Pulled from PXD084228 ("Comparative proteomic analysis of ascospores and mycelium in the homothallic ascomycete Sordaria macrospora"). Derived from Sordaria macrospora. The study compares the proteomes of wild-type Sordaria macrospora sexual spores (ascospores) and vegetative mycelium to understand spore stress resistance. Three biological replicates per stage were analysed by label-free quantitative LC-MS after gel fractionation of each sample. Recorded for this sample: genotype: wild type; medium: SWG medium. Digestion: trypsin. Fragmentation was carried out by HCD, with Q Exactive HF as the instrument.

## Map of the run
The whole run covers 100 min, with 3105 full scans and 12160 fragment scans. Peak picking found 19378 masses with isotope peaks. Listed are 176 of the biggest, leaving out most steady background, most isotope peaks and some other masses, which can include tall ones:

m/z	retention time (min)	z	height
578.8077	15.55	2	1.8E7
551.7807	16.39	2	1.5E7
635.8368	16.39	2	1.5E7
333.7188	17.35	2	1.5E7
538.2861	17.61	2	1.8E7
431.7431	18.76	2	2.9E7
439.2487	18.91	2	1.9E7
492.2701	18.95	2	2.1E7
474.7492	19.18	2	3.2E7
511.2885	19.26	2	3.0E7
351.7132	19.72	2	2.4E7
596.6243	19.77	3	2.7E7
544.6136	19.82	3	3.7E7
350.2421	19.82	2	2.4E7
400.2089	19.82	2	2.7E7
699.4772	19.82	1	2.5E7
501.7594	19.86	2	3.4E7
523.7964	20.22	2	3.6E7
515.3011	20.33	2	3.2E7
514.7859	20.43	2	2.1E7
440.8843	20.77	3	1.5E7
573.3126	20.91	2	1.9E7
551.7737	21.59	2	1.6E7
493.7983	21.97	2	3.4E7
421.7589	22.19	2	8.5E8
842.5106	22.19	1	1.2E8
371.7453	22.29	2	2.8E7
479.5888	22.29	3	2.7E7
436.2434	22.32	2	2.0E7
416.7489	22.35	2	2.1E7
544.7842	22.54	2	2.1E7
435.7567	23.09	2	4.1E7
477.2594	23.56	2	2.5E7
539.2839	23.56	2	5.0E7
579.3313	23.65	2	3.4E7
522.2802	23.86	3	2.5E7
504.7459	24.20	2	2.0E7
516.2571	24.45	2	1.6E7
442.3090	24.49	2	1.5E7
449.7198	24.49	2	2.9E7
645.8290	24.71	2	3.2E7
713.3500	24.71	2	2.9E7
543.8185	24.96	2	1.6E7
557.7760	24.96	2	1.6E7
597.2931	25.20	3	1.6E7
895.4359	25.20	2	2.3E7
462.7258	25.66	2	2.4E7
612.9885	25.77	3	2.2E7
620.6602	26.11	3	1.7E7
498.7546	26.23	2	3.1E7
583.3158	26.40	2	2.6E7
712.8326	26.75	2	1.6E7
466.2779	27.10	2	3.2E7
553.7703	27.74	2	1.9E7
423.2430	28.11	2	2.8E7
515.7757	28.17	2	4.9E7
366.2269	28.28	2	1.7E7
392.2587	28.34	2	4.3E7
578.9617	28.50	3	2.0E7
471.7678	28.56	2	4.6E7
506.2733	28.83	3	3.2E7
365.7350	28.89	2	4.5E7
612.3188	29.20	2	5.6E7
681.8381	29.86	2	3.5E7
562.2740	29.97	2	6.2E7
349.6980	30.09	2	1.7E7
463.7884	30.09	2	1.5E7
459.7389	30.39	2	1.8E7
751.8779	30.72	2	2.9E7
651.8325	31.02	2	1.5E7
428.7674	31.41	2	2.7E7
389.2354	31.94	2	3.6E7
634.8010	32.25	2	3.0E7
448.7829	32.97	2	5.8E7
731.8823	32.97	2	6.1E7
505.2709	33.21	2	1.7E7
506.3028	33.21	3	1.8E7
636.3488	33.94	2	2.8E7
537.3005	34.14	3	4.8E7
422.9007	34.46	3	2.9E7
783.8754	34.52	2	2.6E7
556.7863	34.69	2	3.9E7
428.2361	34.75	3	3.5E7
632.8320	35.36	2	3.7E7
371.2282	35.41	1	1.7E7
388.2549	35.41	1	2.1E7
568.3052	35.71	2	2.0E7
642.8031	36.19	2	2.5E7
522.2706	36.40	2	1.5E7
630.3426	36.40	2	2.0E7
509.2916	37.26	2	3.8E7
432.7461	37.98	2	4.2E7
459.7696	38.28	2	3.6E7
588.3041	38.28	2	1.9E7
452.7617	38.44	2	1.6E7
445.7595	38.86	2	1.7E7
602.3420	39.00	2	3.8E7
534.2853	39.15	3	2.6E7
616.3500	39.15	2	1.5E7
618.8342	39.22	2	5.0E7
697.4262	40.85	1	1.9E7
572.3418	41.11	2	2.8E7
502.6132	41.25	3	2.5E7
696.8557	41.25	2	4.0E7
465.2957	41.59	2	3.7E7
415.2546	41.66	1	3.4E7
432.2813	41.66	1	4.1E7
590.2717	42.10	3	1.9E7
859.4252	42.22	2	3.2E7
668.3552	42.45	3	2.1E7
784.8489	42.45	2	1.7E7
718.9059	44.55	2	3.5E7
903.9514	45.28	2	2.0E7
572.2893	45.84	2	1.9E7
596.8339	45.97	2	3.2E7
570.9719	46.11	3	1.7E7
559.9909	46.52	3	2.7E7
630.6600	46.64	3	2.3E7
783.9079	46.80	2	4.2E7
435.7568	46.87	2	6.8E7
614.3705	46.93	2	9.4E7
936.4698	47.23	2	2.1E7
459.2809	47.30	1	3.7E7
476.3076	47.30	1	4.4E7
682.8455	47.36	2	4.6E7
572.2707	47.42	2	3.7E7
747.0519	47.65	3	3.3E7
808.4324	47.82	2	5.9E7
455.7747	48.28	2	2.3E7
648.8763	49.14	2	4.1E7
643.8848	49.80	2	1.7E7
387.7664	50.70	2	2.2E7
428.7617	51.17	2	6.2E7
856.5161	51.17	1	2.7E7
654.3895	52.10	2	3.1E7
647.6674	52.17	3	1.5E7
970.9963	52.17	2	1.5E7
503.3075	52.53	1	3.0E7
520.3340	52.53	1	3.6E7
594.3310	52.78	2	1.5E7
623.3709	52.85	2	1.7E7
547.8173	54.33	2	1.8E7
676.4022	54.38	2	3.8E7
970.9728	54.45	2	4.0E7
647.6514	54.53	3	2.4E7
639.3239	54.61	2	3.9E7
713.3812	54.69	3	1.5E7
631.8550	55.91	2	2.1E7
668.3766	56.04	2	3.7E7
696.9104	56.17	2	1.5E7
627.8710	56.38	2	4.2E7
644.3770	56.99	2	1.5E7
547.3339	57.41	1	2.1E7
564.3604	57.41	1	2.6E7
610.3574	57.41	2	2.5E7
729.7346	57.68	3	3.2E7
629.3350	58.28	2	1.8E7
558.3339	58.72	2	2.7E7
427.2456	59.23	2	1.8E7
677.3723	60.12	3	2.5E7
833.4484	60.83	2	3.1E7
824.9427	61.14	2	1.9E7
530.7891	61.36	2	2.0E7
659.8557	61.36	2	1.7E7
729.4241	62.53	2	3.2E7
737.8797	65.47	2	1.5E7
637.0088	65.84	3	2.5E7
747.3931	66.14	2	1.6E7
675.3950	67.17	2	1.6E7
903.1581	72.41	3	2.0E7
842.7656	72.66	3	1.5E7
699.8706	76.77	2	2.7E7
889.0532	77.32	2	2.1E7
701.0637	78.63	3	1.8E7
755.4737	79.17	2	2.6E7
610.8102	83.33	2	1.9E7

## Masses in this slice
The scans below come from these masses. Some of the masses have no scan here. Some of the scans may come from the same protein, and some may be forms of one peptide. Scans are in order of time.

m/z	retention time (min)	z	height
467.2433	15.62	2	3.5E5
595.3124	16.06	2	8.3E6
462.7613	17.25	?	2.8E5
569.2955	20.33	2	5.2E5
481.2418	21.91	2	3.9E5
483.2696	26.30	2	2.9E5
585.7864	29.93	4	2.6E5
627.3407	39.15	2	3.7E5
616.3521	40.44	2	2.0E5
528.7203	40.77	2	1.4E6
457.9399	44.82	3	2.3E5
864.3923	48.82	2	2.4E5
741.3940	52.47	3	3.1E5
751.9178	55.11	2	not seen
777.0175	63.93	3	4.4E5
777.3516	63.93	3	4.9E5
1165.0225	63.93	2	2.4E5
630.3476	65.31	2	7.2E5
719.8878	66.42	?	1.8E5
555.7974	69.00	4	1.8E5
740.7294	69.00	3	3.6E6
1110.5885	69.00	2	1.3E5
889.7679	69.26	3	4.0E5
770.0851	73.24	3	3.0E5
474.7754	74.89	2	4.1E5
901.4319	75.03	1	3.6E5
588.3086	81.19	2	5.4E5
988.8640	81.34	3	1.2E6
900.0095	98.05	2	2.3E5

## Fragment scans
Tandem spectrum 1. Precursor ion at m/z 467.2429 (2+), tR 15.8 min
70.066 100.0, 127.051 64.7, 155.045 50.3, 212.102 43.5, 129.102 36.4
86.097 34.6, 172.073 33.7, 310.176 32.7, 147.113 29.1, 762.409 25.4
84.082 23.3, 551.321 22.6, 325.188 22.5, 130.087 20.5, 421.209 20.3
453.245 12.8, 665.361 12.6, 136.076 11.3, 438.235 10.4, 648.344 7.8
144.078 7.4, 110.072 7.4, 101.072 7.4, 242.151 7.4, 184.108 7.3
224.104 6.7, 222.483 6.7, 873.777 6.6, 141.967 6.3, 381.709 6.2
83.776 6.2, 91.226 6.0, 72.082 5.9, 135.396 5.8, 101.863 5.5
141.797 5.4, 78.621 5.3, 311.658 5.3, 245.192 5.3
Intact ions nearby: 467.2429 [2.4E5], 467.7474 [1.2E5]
Matches: {"GNPNLQYK": "firm, 99%"}
Source protein: catechol O-methyltransferase (SMACR_03043, A0A8S8ZNT0)
Peak annotations: 147.113 [y1] | 310.176 [y2] | 438.235 [y3] | 551.321 [y4] | 665.361 [y5] | 762.409 [y6] | 381.709 [y6^2] | 172.073 [b2] | 129.102 [y1-H2O] | 130.087 [y1-NH3] | 421.209 [y3-NH3] | 648.344 [y5-NH3] | 155.045 [b2-NH3] | 144.078 [a2] | 184.108 [internal NP-CO] | 212.102 [internal NP] | 242.151 [internal LQ] | 325.188 [internal PNL] | 453.245 [internal PNLQ] | 70.066 [immonium P] | 84.082 [immonium K-NH3] | 86.097 [immonium L/I] | 101.072 [immonium Q] | 136.076 [immonium Y]

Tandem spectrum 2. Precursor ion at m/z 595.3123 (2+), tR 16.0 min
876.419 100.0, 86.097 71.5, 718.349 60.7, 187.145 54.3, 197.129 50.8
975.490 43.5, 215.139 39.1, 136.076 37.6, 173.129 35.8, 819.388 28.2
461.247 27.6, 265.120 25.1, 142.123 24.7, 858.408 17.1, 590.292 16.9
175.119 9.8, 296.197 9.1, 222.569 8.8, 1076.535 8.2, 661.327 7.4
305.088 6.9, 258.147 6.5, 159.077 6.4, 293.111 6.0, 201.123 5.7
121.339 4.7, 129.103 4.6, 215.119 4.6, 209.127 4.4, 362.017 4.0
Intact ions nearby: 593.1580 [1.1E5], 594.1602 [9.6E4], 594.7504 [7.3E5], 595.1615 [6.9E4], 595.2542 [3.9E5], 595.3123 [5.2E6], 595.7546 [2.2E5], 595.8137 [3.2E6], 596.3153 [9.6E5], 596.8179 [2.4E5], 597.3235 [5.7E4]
Matches: {"ITVGTGAEGTQR": "firm, 99%"}
Source protein: catechol O-methyltransferase (SMACR_03043, A0A8S8ZNT0)
Peak annotations: 175.119 [y1] | 461.247 [y4] | 590.292 [y5] | 661.327 [y6] | 718.349 [y7] | 876.419 [y9] | 975.490 [y10] | 1076.535 [y11] | 215.139 [b2] | 858.408 [y9-H2O] | 197.129 [b2-H2O] | 296.197 [b3-H2O] | 187.145 [a2] | 159.077 [internal GT] | 173.129 [internal TV-CO] | 201.123 [internal TV] | 258.147 [internal TVG] | 86.097 [immonium L/I]

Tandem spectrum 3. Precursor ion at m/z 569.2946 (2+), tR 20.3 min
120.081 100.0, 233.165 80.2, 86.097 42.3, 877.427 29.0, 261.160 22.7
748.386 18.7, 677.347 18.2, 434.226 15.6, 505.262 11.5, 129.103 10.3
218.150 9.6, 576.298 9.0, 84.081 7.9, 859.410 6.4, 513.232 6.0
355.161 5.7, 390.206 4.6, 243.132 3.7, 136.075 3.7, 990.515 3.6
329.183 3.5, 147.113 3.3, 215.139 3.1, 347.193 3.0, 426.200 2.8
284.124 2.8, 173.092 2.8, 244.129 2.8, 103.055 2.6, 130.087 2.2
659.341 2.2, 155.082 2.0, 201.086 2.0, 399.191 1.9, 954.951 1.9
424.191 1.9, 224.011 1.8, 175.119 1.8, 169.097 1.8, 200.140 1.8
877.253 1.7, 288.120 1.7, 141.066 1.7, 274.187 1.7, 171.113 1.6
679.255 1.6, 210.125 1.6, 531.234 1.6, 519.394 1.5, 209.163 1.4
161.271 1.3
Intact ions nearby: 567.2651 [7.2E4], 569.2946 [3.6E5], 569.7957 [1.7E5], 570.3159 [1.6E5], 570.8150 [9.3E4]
Matches: {"FLEATAASEAK": "firm, 99%"}
Source protein: Ribosomal protein S35, mitochondrial (SMACR_06823, A0A8S8ZPT9)
Peak annotations: 147.113 [y1] | 218.150 [y2] | 347.193 [y3] | 434.226 [y4] | 505.262 [y5] | 576.298 [y6] | 677.347 [y7] | 748.386 [y8] | 877.427 [y9] | 990.515 [y10] | 261.160 [b2] | 390.206 [b3] | 129.103 [y1-H2O] | 130.087 [y1-NH3] | 200.140 [y2-H2O] | 329.183 [y3-H2O] | 244.129 [y5-H2O^2] | 659.341 [y7-H2O] | 859.410 [y9-H2O] | 233.165 [a2] | 155.082 [internal AT-H2O] | 173.092 [internal AT] | 201.086 [internal EA] | 215.139 [internal LE-CO] | 243.132 [internal LE] | 288.120 [internal ASE] | 84.081 [immonium K-NH3] | 86.097 [immonium L/I] | 120.081 [immonium F]

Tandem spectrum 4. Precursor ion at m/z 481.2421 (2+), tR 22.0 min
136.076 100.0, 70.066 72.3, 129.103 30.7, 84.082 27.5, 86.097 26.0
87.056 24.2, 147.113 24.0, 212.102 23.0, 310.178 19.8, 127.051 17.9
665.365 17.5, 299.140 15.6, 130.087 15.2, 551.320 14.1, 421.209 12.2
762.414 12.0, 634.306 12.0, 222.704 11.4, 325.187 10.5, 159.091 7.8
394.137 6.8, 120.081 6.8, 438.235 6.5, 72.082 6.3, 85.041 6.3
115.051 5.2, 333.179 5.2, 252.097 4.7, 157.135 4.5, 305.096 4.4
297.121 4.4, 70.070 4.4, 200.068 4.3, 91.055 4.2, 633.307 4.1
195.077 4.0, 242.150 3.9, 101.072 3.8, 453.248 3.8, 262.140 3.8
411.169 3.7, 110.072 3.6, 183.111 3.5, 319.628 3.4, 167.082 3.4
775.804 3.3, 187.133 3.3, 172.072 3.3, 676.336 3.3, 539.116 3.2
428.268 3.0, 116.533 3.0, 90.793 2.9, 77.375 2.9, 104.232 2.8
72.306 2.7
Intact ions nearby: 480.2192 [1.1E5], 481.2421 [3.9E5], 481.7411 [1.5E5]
Against scan 1, this peptide measures about 28.00 Da heavier. Recurring here: that scan's y1, y2, y3, y4, y5 and y6. Moved by the same mass: scan 1's b2 to 200.068.
Matches: {"(fo)-GNPNLQYK": "good, 90%"}
Source protein: catechol O-methyltransferase (SMACR_03043, A0A8S8ZNT0)
Peak annotations: 147.113 [y1] | 310.178 [y2] | 438.235 [y3] | 551.320 [y4] | 665.365 [y5] | 333.179 [y5^2] | 762.414 [y6] | 200.068 [b2] | 297.121 [b3] | 411.169 [b4] | 129.103 [y1-H2O] | 130.087 [y1-NH3] | 421.209 [y3-NH3] | 394.137 [b4-NH3] | 634.306 [b6-H2O] | 172.072 [a2] | 212.102 [internal NP] | 242.150 [internal LQ] | 325.187 [internal PNL] | 453.248 [internal PNLQ] | 70.066 [immonium P] | 84.082 [immonium K-NH3] | 86.097 [immonium L/I] | 87.056 [immonium N] | 101.072 [immonium Q] | 136.076 [immonium Y]

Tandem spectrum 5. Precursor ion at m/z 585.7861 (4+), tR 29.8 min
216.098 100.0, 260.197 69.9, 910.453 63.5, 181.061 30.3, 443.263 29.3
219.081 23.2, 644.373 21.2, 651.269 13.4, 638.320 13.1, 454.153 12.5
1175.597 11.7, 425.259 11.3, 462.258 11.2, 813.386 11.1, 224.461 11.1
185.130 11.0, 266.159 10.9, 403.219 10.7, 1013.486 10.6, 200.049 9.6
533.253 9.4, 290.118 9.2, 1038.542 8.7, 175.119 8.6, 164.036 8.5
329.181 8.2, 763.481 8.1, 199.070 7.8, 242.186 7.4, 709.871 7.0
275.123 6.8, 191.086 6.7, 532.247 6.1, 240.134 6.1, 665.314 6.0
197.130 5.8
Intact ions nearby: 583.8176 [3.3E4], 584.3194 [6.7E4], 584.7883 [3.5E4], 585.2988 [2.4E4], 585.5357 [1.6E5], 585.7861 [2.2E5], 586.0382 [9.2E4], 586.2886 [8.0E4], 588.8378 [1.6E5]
Matches: {"SQLAM(ox)AFFDHHKPSYTSDLK isolated at M+1": "good, 90%"}
Source protein: catechol O-methyltransferase (SMACR_03043, A0A8S8ZNT0)
Peak annotations: 260.197 [y2] | 462.258 [y4] | 813.386 [y7] | 910.453 [y8] | 1038.542 [y9] | 1175.597 [y10] | 216.098 [b2] | 329.181 [b3] | 242.186 [y2-H2O] | 199.070 [b2-NH3] | 185.130 [internal LA] | 191.086 [internal AM(ox)-CO] | 219.081 [internal AM(ox)] | 266.159 [internal HK] | 275.123 [internal HH] | 290.118 [internal AM(ox)A] | 403.219 [internal HHK]

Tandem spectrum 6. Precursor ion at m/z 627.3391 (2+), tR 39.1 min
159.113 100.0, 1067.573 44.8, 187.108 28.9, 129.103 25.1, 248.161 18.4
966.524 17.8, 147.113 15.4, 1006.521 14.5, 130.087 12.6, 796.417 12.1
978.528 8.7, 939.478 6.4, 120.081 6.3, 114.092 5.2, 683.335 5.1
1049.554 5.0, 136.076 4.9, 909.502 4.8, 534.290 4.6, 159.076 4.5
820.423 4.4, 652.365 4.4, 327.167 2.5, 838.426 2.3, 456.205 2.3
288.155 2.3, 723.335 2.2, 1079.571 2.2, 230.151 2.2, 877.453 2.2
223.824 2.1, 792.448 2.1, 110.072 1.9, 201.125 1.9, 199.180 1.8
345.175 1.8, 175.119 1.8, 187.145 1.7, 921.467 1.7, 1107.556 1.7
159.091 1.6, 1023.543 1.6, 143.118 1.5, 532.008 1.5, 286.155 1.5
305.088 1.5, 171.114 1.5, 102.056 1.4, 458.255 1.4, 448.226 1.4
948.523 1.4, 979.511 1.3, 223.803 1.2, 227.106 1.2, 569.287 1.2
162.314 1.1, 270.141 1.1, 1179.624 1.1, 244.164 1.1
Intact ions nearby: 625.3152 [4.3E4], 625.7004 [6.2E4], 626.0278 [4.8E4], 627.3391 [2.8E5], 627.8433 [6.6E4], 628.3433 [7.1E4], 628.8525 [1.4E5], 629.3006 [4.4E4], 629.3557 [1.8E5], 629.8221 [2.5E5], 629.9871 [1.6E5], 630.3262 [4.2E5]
Matches: {"SVTGLINIGETK + a sodium ion in place of a proton (+21.982 Da) (site open)": "good, 90%"}
Source protein: catechol O-methyltransferase (SMACR_03043, A0A8S8ZNT0)
Peak annotations: 147.113 [y1] | 248.161 [y2] | 456.205 [y4] | 569.287 [y5] | 683.335 [y6] | 796.417 [y7] | 909.502 [y8] | 966.524 [y9] | 1067.573 [y10] | 534.290 [y10^2] | 187.108 [b2] | 288.155 [b3] | 345.175 [b4] | 1006.521 [b10] | 1107.556 [b11] | 129.103 [y1-H2O] | 130.087 [y1-NH3] | 230.151 [y2-H2O] | 948.523 [y9-H2O] | 1049.554 [y10-H2O] | 327.167 [b4-H2O] | 159.113 [a2] | 978.528 [a10] | 1079.571 [a11] | 143.118 [internal GL-CO] | 159.076 [internal TG] | 171.114 [internal GL] | 201.125 [internal VT]

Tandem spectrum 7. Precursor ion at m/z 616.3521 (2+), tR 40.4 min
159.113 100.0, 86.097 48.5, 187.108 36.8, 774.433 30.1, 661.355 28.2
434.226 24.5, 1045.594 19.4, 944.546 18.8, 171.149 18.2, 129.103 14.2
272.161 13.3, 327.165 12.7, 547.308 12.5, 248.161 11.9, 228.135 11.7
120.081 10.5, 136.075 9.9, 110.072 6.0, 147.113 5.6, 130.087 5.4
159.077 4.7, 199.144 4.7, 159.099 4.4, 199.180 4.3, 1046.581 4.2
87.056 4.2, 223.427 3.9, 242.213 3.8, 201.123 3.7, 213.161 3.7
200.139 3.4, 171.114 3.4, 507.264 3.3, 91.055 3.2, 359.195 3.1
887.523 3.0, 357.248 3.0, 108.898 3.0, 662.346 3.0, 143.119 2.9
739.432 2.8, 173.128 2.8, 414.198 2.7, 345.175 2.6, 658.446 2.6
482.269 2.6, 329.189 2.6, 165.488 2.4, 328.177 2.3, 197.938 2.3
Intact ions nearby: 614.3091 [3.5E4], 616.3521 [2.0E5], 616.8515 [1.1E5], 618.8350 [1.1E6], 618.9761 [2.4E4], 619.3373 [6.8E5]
Compared with scan 6, this peptide measures about 21.97 Da lighter. The peaks in common include scan 6's b2, b4, y1 and y2. Moved by the same mass: that scan's y4 to 434.226, y5 to 547.308, y6 to 661.355, y7 to 774.433, y8 to 887.523.
Matches: {"SVTGLINIGETK": "firm, 99%"}
Source protein: catechol O-methyltransferase (SMACR_03043, A0A8S8ZNT0)
Peak annotations: 147.113 [y1] | 248.161 [y2] | 434.226 [y4] | 547.308 [y5] | 661.355 [y6] | 774.433 [y7] | 887.523 [y8] | 944.546 [y9] | 1045.594 [y10] | 187.108 [b2] | 345.175 [b4] | 129.103 [y1-H2O] | 130.087 [y1-NH3] | 359.195 [y3-H2O] | 327.165 [b4-H2O] | 159.113 [a2] | 143.119 [internal GL-CO] | 159.077 [internal TG] | 171.114 [internal GL] | 173.128 [internal VT-CO] | 200.139 [internal IN-CO] | 201.123 [internal VT] | 228.135 [internal IN] | 272.161 [internal TGL] | 414.198 [internal NIGE] | 86.097 [immonium L/I] | 87.056 [immonium N]

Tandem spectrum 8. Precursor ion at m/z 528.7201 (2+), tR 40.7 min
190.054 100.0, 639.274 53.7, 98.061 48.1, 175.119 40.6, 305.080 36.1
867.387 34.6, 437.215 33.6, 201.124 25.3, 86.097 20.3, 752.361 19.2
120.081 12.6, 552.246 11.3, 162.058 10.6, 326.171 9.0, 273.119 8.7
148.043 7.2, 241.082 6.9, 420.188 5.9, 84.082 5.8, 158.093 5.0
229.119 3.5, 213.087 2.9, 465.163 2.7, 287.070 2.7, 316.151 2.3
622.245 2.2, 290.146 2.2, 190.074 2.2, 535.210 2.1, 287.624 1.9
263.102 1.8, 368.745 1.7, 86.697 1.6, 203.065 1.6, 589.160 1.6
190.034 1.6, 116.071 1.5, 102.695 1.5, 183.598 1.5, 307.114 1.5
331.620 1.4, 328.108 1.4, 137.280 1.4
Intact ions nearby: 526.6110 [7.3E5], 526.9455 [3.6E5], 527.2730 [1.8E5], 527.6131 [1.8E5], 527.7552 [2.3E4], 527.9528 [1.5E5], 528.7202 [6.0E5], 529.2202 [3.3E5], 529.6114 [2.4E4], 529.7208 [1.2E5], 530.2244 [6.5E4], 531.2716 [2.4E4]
Matches: {"(ac)-M(ox)DISDFDR": "firm, 99%"}
Source protein: catechol O-methyltransferase (SMACR_03043, A0A8S8ZNT0)
Peak annotations: 175.119 [y1] | 290.146 [y2] | 437.215 [y3] | 552.246 [y4] | 639.274 [y5] | 752.361 [y6] | 867.387 [y7] | 190.054 [b1] | 305.080 [b2] | 158.093 [y1-NH3] | 273.119 [y2-NH3] | 420.188 [y3-NH3] | 622.245 [y5-NH3] | 241.082 [b2-CH4SO] | 287.070 [b2-H2O] | 162.058 [a1] | 201.124 [internal IS] | 203.065 [internal SD] | 229.119 [internal DI] | 263.102 [internal DF] | 316.151 [internal DIS] | 465.163 [internal SDFD] | 86.097 [immonium L/I] | 120.081 [immonium F]

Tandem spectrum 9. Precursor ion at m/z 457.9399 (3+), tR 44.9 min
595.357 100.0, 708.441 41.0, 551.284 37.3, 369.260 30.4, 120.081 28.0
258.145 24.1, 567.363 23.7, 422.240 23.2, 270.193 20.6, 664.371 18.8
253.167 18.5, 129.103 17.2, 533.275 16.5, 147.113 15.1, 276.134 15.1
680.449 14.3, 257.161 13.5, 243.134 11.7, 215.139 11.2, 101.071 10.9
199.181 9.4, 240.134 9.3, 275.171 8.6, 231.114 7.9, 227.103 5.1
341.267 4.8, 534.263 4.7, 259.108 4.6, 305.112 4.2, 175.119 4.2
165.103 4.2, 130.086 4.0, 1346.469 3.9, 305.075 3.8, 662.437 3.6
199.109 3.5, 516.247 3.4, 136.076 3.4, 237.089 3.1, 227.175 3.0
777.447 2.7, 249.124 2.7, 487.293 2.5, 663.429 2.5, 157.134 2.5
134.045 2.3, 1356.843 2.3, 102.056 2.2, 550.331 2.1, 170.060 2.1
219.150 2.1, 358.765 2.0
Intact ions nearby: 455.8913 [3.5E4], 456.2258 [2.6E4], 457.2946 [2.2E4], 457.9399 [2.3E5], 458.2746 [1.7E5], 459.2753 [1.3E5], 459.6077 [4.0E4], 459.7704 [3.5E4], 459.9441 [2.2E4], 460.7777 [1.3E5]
Matches: {"LRVPELIEFQK": "firm, 99%"}
Source protein: Ribosomal protein S35, mitochondrial (SMACR_06823, A0A8S8ZPT9)
Peak annotations: 147.113 [y1] | 275.171 [y2] | 422.240 [y3] | 551.284 [y4] | 664.371 [y5] | 777.447 [y6] | 270.193 [b2] | 369.260 [b3] | 595.357 [b5] | 708.441 [b6] | 129.103 [y1-H2O] | 130.086 [y1-NH3] | 257.161 [y2-H2O] | 258.145 [y2-NH3] | 533.275 [y4-H2O] | 253.167 [b2-NH3] | 341.267 [a3] | 567.363 [a5] | 680.449 [a6] | 199.109 [internal PE-CO] | 199.181 [internal LI-CO] | 215.139 [internal EL-CO] | 227.103 [internal PE] | 227.175 [internal LI] | 243.134 [internal EL] | 276.134 [internal FQ] | 101.071 [immonium Q] | 102.056 [immonium E] | 120.081 [immonium F]

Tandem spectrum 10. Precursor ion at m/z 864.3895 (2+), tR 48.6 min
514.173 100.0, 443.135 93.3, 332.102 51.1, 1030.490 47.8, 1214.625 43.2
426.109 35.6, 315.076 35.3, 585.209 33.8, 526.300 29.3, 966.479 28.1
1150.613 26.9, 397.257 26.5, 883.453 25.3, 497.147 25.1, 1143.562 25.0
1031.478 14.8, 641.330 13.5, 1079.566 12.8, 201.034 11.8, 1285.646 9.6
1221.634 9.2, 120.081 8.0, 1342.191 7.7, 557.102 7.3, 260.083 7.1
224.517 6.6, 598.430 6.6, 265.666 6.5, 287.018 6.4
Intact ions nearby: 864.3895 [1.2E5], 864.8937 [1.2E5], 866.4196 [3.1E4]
Matches: {"C(pyrocam)GNQAAIM(ox)EIDEHLK": "fair, 75%"}
Source protein: Serine/threonine-protein phosphatase (SMACR_04756, A0A8S9A0V7), if the peptide is right
Peak annotations: 397.257 [y3] | 526.300 [y4] | 641.330 [y5] | 883.453 [y7] | 1030.490 [y8] | 1285.646 [y11] | 201.034 [b2] | 315.076 [b3] | 443.135 [b4] | 514.173 [b5] | 585.209 [b6] | 1150.613 [y10-CH4SO] | 426.109 [b4-NH3] | 497.147 [b5-NH3]

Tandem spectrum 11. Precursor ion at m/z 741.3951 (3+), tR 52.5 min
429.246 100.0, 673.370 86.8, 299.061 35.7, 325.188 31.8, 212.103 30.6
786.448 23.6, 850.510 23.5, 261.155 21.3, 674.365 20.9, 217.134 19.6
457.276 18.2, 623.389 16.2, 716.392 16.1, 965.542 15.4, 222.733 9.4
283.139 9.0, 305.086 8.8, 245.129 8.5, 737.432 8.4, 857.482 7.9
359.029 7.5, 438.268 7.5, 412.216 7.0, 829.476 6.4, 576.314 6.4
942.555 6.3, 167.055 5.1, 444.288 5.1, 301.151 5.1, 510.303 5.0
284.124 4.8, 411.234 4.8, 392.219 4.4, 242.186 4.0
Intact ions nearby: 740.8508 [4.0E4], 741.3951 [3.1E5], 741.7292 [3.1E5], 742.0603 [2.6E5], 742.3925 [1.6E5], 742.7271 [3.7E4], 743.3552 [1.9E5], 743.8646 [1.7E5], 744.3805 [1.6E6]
Matches: {"KGPNLLGGIDNDGNALPFPANK": "firm, 99%"}
Source protein: Ribosomal protein S35, mitochondrial (SMACR_06823, A0A8S8ZPT9)
Peak annotations: 261.155 [y2] | 429.246 [y4] | 576.314 [y5] | 673.370 [y6] | 786.448 [y7] | 857.482 [y8] | 510.303 [b5] | 623.389 [b6] | 737.432 [b8] | 850.510 [b9] | 965.542 [b10] | 411.234 [y4-H2O] | 412.216 [y4-NH3] | 212.103 [internal PN] | 217.134 [internal PF-CO] | 245.129 [internal PF] | 283.139 [internal PAN] | 325.188 [internal PNL] | 438.268 [internal PNLL]

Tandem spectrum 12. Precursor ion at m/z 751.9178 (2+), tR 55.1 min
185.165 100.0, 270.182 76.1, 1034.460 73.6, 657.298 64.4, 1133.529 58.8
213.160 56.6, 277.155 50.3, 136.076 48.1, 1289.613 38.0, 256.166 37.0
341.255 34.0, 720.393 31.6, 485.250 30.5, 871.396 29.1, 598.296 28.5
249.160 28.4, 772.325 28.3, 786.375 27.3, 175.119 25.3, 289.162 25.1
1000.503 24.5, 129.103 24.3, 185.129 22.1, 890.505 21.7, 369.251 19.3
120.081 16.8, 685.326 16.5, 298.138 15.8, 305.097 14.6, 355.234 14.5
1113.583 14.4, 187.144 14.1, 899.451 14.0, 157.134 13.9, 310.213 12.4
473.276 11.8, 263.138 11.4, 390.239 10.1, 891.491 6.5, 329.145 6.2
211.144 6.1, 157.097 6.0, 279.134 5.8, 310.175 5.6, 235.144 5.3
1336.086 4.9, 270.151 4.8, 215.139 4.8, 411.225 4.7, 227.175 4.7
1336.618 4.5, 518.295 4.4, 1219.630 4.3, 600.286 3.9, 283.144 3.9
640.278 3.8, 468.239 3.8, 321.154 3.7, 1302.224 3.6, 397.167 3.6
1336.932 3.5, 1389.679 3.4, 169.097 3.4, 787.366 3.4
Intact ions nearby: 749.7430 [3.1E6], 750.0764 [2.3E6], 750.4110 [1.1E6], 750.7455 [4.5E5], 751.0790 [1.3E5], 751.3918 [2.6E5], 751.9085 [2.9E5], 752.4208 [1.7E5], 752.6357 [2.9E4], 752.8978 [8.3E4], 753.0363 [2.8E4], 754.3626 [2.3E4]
Matches: {"IYILTLTSPPDNR": "firm, 99%"}
Source protein: Enoyl-CoA hydratase/isomerase (SMACR_07782, A0A8S8ZJN8)
Peak annotations: 175.119 [y1] | 289.162 [y2] | 598.296 [y5] | 685.326 [y6] | 786.375 [y7] | 899.451 [y8] | 1000.503 [y9] | 1113.583 [y10] | 277.155 [b2] | 390.239 [b3] | 249.160 [a2] | 136.076 [immonium Y]
Probable co-eluting peptide: IVGVVYVDGDFYR [z=2] - 213.160 [b2] | 270.182 [b3] | 369.251 [b4] | 485.250 [y3] | 657.298 [y5] | 772.325 [y6] | 871.396 [y7] | 1034.460 [y8] | 1133.529 [y9] | 1289.613 [y11]

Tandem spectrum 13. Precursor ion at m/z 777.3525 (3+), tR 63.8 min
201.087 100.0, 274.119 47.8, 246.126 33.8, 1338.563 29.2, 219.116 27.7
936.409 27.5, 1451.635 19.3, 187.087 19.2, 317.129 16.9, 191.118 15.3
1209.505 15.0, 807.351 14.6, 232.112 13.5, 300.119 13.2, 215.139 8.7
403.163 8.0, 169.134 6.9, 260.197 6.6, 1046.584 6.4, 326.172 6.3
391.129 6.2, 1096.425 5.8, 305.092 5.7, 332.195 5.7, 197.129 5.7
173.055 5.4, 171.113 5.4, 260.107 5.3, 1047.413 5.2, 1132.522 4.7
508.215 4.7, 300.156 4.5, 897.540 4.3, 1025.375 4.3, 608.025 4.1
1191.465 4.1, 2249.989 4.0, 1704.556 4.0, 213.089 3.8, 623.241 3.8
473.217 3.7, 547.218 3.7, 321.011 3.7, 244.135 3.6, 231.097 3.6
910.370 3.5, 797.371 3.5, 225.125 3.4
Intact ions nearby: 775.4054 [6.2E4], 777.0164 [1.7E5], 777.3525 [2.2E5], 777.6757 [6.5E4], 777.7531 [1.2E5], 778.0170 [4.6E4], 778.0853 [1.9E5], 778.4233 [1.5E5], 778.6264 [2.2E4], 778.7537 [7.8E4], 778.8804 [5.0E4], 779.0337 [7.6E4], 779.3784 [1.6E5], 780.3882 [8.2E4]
Matches: {"SWEPSGHEDALEITEC(cam)VGIEA isolated at M+1": "good, 90%"}
Source protein: catechol O-methyltransferase (SMACR_03043, A0A8S8ZNT0)
Peak annotations: 274.119 [b2] | 403.163 [b3] | 910.370 [b8] | 1096.425 [b10] | 1209.505 [b11] | 1338.563 [b12] | 1451.635 [b13] | 201.087 [y2-H2O] | 246.126 [a2] | 171.113 [internal GI] | 197.129 [internal IT-H2O] | 213.089 [internal TE-H2O] | 215.139 [internal IT] | 231.097 [internal TE] | 232.112 [internal C(cam)V-CO] | 260.107 [internal C(cam)V] | 300.156 [internal DAL] | 317.129 [internal C(cam)VG] | 391.129 [internal TEC(cam)] | 508.215 [internal PSGHE] | 623.241 [internal PSGHED]

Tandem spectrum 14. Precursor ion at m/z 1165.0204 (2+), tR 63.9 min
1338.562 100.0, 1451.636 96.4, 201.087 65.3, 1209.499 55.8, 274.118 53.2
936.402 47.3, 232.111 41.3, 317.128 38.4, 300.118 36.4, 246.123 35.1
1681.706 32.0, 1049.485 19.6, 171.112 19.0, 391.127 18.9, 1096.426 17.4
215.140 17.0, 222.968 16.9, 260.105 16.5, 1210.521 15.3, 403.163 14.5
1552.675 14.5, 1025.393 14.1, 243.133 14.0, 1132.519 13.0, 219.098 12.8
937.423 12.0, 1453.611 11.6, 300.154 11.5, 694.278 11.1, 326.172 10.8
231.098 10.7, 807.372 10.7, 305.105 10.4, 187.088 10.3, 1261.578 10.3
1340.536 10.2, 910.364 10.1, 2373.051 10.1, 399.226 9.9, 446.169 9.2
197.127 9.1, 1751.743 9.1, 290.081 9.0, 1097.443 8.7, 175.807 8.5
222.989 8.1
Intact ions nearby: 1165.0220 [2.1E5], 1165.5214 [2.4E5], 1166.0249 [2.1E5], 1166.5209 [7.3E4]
Matches: {"SWEPSGHEDALEITEC(cam)VGIEA": "firm, 99%"}
Source protein: catechol O-methyltransferase (SMACR_03043, A0A8S8ZNT0)
Peak annotations: 219.098 [y2] | 274.118 [b2] | 403.163 [b3] | 910.364 [b8] | 1025.393 [b9] | 1096.426 [b10] | 1209.499 [b11] | 1338.562 [b12] | 1451.636 [b13] | 1552.675 [b14] | 1681.706 [b15] | 201.087 [y2-H2O] | 246.123 [a2] | 171.112 [internal GI] | 197.127 [internal IT-H2O] | 215.140 [internal IT] | 231.098 [internal TE] | 232.111 [internal C(cam)V-CO] | 243.133 [internal LE] | 260.105 [internal C(cam)V] | 290.081 [internal EC(cam)] | 300.154 [internal DAL] | 317.128 [internal C(cam)VG] | 391.127 [internal TEC(cam)] | 446.169 [internal EC(cam)VG]

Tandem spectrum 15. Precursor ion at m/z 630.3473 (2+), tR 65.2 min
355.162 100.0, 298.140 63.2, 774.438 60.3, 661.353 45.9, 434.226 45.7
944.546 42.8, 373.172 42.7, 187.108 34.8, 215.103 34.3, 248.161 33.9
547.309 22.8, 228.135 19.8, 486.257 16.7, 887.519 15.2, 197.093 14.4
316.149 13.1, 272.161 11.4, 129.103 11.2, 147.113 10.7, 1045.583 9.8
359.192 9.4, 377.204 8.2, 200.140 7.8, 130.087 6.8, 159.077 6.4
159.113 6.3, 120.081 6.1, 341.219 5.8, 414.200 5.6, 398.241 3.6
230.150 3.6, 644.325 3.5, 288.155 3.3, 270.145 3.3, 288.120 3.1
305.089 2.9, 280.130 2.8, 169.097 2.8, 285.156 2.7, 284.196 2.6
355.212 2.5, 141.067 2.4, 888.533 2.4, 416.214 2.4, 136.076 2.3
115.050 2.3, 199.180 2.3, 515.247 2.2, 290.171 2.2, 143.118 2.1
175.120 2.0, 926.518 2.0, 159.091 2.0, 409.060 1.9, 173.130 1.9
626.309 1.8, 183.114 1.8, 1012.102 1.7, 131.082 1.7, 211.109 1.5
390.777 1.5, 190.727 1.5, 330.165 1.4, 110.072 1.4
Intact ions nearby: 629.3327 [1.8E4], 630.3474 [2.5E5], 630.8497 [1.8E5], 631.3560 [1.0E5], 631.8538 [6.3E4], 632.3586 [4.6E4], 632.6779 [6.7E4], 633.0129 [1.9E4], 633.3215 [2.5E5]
Compared with scan 7, the neutral mass is about 27.99 Da heavier. Shared peaks include scan 7's y2, y4, y5, y6, y7, y8, y9 and y10. Moved by the same mass: that scan's b2 to 215.103, b4 to 373.172.
Matches: {"(fo)-SVTGLINIGETK": "good, 90%"}
Source protein: catechol O-methyltransferase (SMACR_03043, A0A8S8ZNT0)
Peak annotations: 147.113 [y1] | 248.161 [y2] | 377.204 [y3] | 434.226 [y4] | 547.309 [y5] | 661.353 [y6] | 774.438 [y7] | 887.519 [y8] | 944.546 [y9] | 1045.583 [y10] | 215.103 [b2] | 316.149 [b3] | 373.172 [b4] | 486.257 [b5] | 129.103 [y1-H2O] | 130.087 [y1-NH3] | 230.150 [y2-H2O] | 359.192 [y3-H2O] | 416.214 [y4-H2O] | 644.325 [y6-NH3] | 197.093 [b2-H2O] | 298.140 [b3-H2O] | 355.162 [b4-H2O] | 187.108 [a2] | 288.155 [a3] | 131.082 [internal TG-CO] | 141.067 [internal TG-H2O] | 159.077 [internal TG] | 200.140 [internal IN-CO] | 228.135 [internal IN] | 272.161 [internal TGL] | 284.196 [internal GLI] | 285.156 [internal NIG] | 288.120 [internal GET] | 341.219 [internal LIN] | 398.241 [internal GLIN] | 414.200 [internal NIGE]

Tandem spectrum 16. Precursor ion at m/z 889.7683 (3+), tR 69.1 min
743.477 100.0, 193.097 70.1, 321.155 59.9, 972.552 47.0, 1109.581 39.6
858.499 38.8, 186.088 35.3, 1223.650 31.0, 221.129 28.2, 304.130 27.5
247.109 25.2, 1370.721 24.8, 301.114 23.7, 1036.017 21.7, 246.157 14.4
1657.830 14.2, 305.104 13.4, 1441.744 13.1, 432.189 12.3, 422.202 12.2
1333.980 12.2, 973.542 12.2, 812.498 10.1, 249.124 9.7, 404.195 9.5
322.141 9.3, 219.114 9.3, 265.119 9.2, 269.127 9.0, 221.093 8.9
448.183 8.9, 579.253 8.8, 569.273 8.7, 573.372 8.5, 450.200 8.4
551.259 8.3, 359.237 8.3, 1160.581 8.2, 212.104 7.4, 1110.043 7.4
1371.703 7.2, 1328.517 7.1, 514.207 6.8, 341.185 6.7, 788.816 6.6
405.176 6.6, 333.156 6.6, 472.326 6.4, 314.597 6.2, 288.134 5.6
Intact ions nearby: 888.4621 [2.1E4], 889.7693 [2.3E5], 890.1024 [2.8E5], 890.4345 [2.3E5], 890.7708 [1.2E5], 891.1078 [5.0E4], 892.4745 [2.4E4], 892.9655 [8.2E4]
Matches: {"GAGYTFGQDISEAFNHNN(deam)GLTLIAR": "firm, 98%"}
Source protein: Serine/threonine-protein phosphatase (SMACR_04756, A0A8S9A0V7)
Peak annotations: 246.157 [y2] | 359.237 [y3] | 472.326 [y4] | 573.372 [y5] | 743.477 [y7] | 858.499 [y8] | 972.552 [y9] | 1223.650 [y11] | 1370.721 [y12] | 1441.744 [y13] | 1657.830 [y15] | 1036.017 [y19^2] | 186.088 [b3] | 450.200 [b5] | 432.189 [b5-H2O] | 579.253 [b6-H2O] | 422.202 [a5] | 193.097 [internal GY-CO] | 219.114 [internal AF] | 221.093 [internal GY] | 221.129 [internal TF-CO] | 247.109 [internal YT-H2O] | 249.124 [internal TF] | 265.119 [internal YT] | 301.114 [internal GQD] | 304.130 [internal GYT-H2O] | 322.141 [internal GYT] | 333.156 [internal FGQ] | 448.183 [internal FGQD]

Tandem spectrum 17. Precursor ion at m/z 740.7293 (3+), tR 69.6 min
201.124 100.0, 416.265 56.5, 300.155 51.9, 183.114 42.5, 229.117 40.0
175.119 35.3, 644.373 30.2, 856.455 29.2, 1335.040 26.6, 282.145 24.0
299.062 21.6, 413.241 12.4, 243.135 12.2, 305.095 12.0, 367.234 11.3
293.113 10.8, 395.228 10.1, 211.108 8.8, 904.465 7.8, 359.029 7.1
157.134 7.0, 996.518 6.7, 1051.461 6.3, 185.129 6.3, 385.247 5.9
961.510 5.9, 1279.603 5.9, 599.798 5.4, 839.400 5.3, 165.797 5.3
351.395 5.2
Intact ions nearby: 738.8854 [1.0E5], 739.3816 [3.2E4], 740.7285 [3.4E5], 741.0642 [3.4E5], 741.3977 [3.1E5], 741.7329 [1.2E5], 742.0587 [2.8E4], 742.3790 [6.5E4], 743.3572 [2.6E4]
Matches: {"EVALLEYIYNRPDIDQLR": "good, 90%"}
Source protein: catechol O-methyltransferase (SMACR_03043, A0A8S8ZNT0)
Peak annotations: 175.119 [y1] | 416.265 [y3] | 644.373 [y5] | 856.455 [y7] | 904.465 [y14^2] | 996.518 [y16^2] | 229.117 [b2] | 300.155 [b3] | 413.241 [b4] | 211.108 [b2-H2O] | 282.145 [b3-H2O] | 395.228 [b4-H2O] | 201.124 [a2] | 385.247 [a4] | 157.134 [internal AL-CO] | 185.129 [internal AL] | 243.135 [internal LE] | 293.113 [internal EY]

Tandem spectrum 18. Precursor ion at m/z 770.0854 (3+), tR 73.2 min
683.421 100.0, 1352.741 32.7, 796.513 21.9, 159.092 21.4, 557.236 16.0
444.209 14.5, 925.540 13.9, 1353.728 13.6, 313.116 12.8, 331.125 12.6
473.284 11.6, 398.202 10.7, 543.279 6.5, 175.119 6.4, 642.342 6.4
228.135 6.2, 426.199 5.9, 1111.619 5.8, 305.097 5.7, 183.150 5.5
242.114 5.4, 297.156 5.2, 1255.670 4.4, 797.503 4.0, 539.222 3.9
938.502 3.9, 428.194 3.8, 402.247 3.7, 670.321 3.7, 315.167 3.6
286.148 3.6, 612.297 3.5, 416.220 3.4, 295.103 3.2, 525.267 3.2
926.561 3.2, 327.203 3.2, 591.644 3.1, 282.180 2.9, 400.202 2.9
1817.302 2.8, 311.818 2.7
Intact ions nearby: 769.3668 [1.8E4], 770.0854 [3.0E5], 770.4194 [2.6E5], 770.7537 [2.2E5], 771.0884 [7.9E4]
Matches: {"ESNIVVQSVPGSWELPIAVQR": "firm, 99%"}
Source protein: 6,7-dimethyl-8-ribityllumazine synthase (SMACR_04237, A0A8S8ZM58)
Peak annotations: 175.119 [y1] | 402.247 [y3] | 473.284 [y4] | 683.421 [y6] | 796.513 [y7] | 925.540 [y8] | 1111.619 [y9] | 1255.670 [y11] | 1352.741 [y12] | 331.125 [b3] | 444.209 [b4] | 543.279 [b5] | 642.342 [b6] | 286.148 [y2-NH3] | 313.116 [b3-H2O] | 426.199 [b4-H2O] | 525.267 [b5-H2O] | 938.502 [b9-H2O] | 228.135 [internal NI] | 242.114 [internal PGS] | 282.180 [internal PIA] | 297.156 [internal SNI-H2O] | 315.167 [internal SNI] | 327.203 [internal NIV] | 428.194 [internal PGSW] | 557.236 [internal PGSWE] | 670.321 [internal PGSWEL] | 159.092 [immonium W]

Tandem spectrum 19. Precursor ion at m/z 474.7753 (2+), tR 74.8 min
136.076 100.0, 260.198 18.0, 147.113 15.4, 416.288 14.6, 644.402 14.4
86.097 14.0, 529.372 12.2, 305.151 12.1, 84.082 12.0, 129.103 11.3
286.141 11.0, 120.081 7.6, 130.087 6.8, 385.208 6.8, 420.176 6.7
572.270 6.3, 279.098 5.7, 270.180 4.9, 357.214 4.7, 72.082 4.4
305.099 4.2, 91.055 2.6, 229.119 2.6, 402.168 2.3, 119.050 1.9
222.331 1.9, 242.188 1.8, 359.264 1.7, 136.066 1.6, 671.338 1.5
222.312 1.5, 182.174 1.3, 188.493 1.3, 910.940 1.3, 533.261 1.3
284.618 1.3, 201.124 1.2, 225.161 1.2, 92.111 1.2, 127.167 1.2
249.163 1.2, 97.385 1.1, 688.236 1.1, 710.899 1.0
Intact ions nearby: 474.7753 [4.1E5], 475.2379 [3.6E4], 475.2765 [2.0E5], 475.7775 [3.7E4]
Matches: {"(fo)-LYDLGVLK": "fair, 80%"}
Source protein: catechol O-methyltransferase (SMACR_03043, A0A8S8ZNT0), if the peptide is right
Peak annotations: 147.113 [y1] | 260.198 [y2] | 359.264 [y3] | 416.288 [y4] | 529.372 [y5] | 644.402 [y6] | 305.151 [b2] | 420.176 [b3] | 533.261 [b4] | 129.103 [y1-H2O] | 130.087 [y1-NH3] | 242.188 [y2-H2O] | 402.168 [b3-H2O] | 572.270 [b5-H2O] | 671.338 [b6-H2O] | 201.124 [internal DL-CO] | 229.119 [internal DL] | 270.180 [internal LGV] | 279.098 [internal YD] | 286.141 [internal DLG] | 385.208 [internal DLGV] | 72.082 [immonium V] | 84.082 [immonium K-NH3] | 86.097 [immonium L/I] | 136.076 [immonium Y]

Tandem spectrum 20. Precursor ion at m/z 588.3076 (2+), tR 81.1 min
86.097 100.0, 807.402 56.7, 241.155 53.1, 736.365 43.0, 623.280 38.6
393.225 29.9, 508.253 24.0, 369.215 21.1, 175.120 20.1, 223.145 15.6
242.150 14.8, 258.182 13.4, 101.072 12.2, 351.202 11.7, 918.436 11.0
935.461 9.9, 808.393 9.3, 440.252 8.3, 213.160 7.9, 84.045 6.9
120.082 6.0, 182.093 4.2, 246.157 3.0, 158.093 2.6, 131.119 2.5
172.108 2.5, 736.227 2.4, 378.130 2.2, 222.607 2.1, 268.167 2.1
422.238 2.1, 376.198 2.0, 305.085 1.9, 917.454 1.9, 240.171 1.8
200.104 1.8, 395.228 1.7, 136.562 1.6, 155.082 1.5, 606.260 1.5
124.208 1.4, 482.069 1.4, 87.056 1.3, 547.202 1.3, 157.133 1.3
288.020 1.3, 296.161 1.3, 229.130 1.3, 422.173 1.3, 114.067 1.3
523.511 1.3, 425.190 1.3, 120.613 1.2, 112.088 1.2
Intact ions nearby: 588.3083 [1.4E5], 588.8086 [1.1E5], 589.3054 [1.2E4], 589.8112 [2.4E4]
Matches: {"(fo)-VLQAIDDFAR": "fair, 80%"}
Source protein: catechol O-methyltransferase (SMACR_03043, A0A8S8ZNT0), if the peptide is right
Peak annotations: 175.120 [y1] | 246.157 [y2] | 393.225 [y3] | 508.253 [y4] | 623.280 [y5] | 736.365 [y6] | 807.402 [y7] | 935.461 [y8] | 241.155 [b2] | 369.215 [b3] | 440.252 [b4] | 158.093 [y1-NH3] | 229.130 [y2-NH3] | 376.198 [y3-NH3] | 917.454 [y8-H2O] | 918.436 [y8-NH3] | 223.145 [b2-H2O] | 351.202 [b3-H2O] | 422.238 [b4-H2O] | 213.160 [a2] | 172.108 [internal QA-CO] | 200.104 [internal QA] | 242.150 [internal LQ] | 378.130 [internal DDF] | 84.045 [immonium Q-NH3] | 86.097 [immonium L/I] | 101.072 [immonium Q] | 112.088 [immonium R-NH3] | 120.082 [immonium F]

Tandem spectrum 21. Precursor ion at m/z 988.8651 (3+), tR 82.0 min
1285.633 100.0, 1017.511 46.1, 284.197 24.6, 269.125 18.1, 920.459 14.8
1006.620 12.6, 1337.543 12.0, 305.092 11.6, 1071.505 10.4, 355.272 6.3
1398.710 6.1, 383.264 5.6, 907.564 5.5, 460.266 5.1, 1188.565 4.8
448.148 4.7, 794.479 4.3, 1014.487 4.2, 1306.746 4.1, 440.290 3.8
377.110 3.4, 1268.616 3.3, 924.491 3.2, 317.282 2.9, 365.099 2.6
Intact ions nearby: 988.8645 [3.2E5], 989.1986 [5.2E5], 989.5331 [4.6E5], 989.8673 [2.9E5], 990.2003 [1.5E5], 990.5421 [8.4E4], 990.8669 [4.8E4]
Matches: {"LGLVGPGTVLVADNM(ox)ILPGNPPYAEWVR": "good, 90%"}
Source protein: catechol O-methyltransferase (SMACR_03043, A0A8S8ZNT0)
Peak annotations: 460.266 [y3] | 920.459 [y7] | 1017.511 [y8] | 1188.565 [y10] | 1285.633 [y11] | 1398.710 [y12] | 284.197 [b3] | 383.264 [b4] | 440.290 [b5] | 794.479 [b9] | 907.564 [b10] | 1006.620 [b11] | 1306.746 [b14] | 1268.616 [y11-NH3] | 355.272 [a4] | 269.125 [internal PGN] | 377.110 [internal DNM(ox)] | 448.148 [internal ADNM(ox)]

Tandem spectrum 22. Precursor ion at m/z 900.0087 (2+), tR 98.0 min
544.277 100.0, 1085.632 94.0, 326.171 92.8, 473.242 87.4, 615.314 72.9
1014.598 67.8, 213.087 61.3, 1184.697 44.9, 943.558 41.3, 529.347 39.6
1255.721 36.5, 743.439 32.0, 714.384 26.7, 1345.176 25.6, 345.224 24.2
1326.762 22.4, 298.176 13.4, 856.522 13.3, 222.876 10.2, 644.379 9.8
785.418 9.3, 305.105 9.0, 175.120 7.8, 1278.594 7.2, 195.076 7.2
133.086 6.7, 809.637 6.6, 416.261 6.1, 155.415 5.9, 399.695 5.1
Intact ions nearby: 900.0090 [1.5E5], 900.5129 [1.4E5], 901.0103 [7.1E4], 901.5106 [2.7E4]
Matches: {"(fo)-SPLFAAVAASLVDLAGLR": "good, 85%"}
Source protein: catechol O-methyltransferase (SMACR_03043, A0A8S8ZNT0)
Peak annotations: 175.120 [y1] | 345.224 [y3] | 416.261 [y4] | 529.347 [y5] | 644.379 [y6] | 743.439 [y7] | 856.522 [y8] | 943.558 [y9] | 1014.598 [y10] | 1085.632 [y11] | 1184.697 [y12] | 1255.721 [y13] | 1326.762 [y14] | 213.087 [b2] | 326.171 [b3] | 473.242 [b4] | 544.277 [b5] | 615.314 [b6] | 714.384 [b7] | 785.418 [b8] | 195.076 [b2-H2O] | 298.176 [a3]

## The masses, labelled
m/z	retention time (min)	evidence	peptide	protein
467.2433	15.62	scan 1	GNPNLQYK	catechol O-methyltransferase (A0A8S8ZNT0)
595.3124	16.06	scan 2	ITVGTGAEGTQR	catechol O-methyltransferase (A0A8S8ZNT0)
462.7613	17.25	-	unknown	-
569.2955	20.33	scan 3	FLEATAASEAK	Ribosomal protein S35, mitochondrial (A0A8S8ZPT9)
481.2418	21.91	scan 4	(fo)-GNPNLQYK	catechol O-methyltransferase (A0A8S8ZNT0)
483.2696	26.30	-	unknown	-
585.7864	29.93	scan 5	SQLAM(ox)AFFDHHKPSYTSDLK isolated at M+1	catechol O-methyltransferase (A0A8S8ZNT0)
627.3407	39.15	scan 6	SVTGLINIGETK with a sodium ion in place of a proton (+21.982 Da) (unlocalised)	catechol O-methyltransferase (A0A8S8ZNT0)
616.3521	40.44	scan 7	SVTGLINIGETK	catechol O-methyltransferase (A0A8S8ZNT0)
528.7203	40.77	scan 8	(ac)-M(ox)DISDFDR	catechol O-methyltransferase (A0A8S8ZNT0)
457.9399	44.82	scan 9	LRVPELIEFQK	Ribosomal protein S35, mitochondrial (A0A8S8ZPT9)
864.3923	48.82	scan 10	C(pyrocam)GNQAAIM(ox)EIDEHLK (uncertain)	Serine/threonine-protein phosphatase (A0A8S9A0V7), if the peptide is right
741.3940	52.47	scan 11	KGPNLLGGIDNDGNALPFPANK	Ribosomal protein S35, mitochondrial (A0A8S8ZPT9)
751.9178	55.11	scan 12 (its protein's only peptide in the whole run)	IYILTLTSPPDNR	Enoyl-CoA hydratase/isomerase (A0A8S8ZJN8) (rests on one peptide)
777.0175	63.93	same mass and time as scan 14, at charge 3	SWEPSGHEDALEITEC(cam)VGIEA	catechol O-methyltransferase (A0A8S8ZNT0)
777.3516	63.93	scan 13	SWEPSGHEDALEITEC(cam)VGIEA isolated at M+1	catechol O-methyltransferase (A0A8S8ZNT0)
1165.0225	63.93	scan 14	SWEPSGHEDALEITEC(cam)VGIEA	catechol O-methyltransferase (A0A8S8ZNT0)
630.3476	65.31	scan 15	(fo)-SVTGLINIGETK	catechol O-methyltransferase (A0A8S8ZNT0)
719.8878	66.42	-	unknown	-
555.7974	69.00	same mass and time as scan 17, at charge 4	EVALLEYIYNRPDIDQLR	catechol O-methyltransferase (A0A8S8ZNT0)
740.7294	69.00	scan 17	EVALLEYIYNRPDIDQLR	catechol O-methyltransferase (A0A8S8ZNT0)
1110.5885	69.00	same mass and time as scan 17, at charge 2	EVALLEYIYNRPDIDQLR	catechol O-methyltransferase (A0A8S8ZNT0)
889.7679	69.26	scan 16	GAGYTFGQDISEAFNHNN(deam)GLTLIAR	Serine/threonine-protein phosphatase (A0A8S9A0V7)
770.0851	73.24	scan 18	ESNIVVQSVPGSWELPIAVQR	6,7-dimethyl-8-ribityllumazine synthase (A0A8S8ZM58)
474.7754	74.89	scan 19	(fo)-LYDLGVLK (uncertain)	catechol O-methyltransferase (A0A8S8ZNT0), if the peptide is right
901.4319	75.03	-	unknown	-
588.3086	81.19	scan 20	(fo)-VLQAIDDFAR (uncertain)	catechol O-methyltransferase (A0A8S8ZNT0), if the peptide is right
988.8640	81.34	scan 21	LGLVGPGTVLVADNM(ox)ILPGNPPYAEWVR	catechol O-methyltransferase (A0A8S8ZNT0)
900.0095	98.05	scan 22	(fo)-SPLFAAVAASLVDLAGLR	catechol O-methyltransferase (A0A8S8ZNT0)

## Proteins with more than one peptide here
- Scans 1, 2, 4, 5, 6, 7, 8, 13, 14, 15, 17, 21 and 22: 9 peptides of catechol O-methyltransferase (SMACR_03043, A0A8S8ZNT0). These scans cover residues 1-8, 27-44, 60-71, 119-136, 141-152, 161-180, 185-212, 229-236 and 242-262 of its 262 residues. Scans 19 and 20 may belong here too.
- Scans 3, 9 and 11: 3 peptides of Ribosomal protein S35, mitochondrial (SMACR_06823, A0A8S8ZPT9). These scans cover residues 91-112, 244-254 and 269-279 of its 348 residues.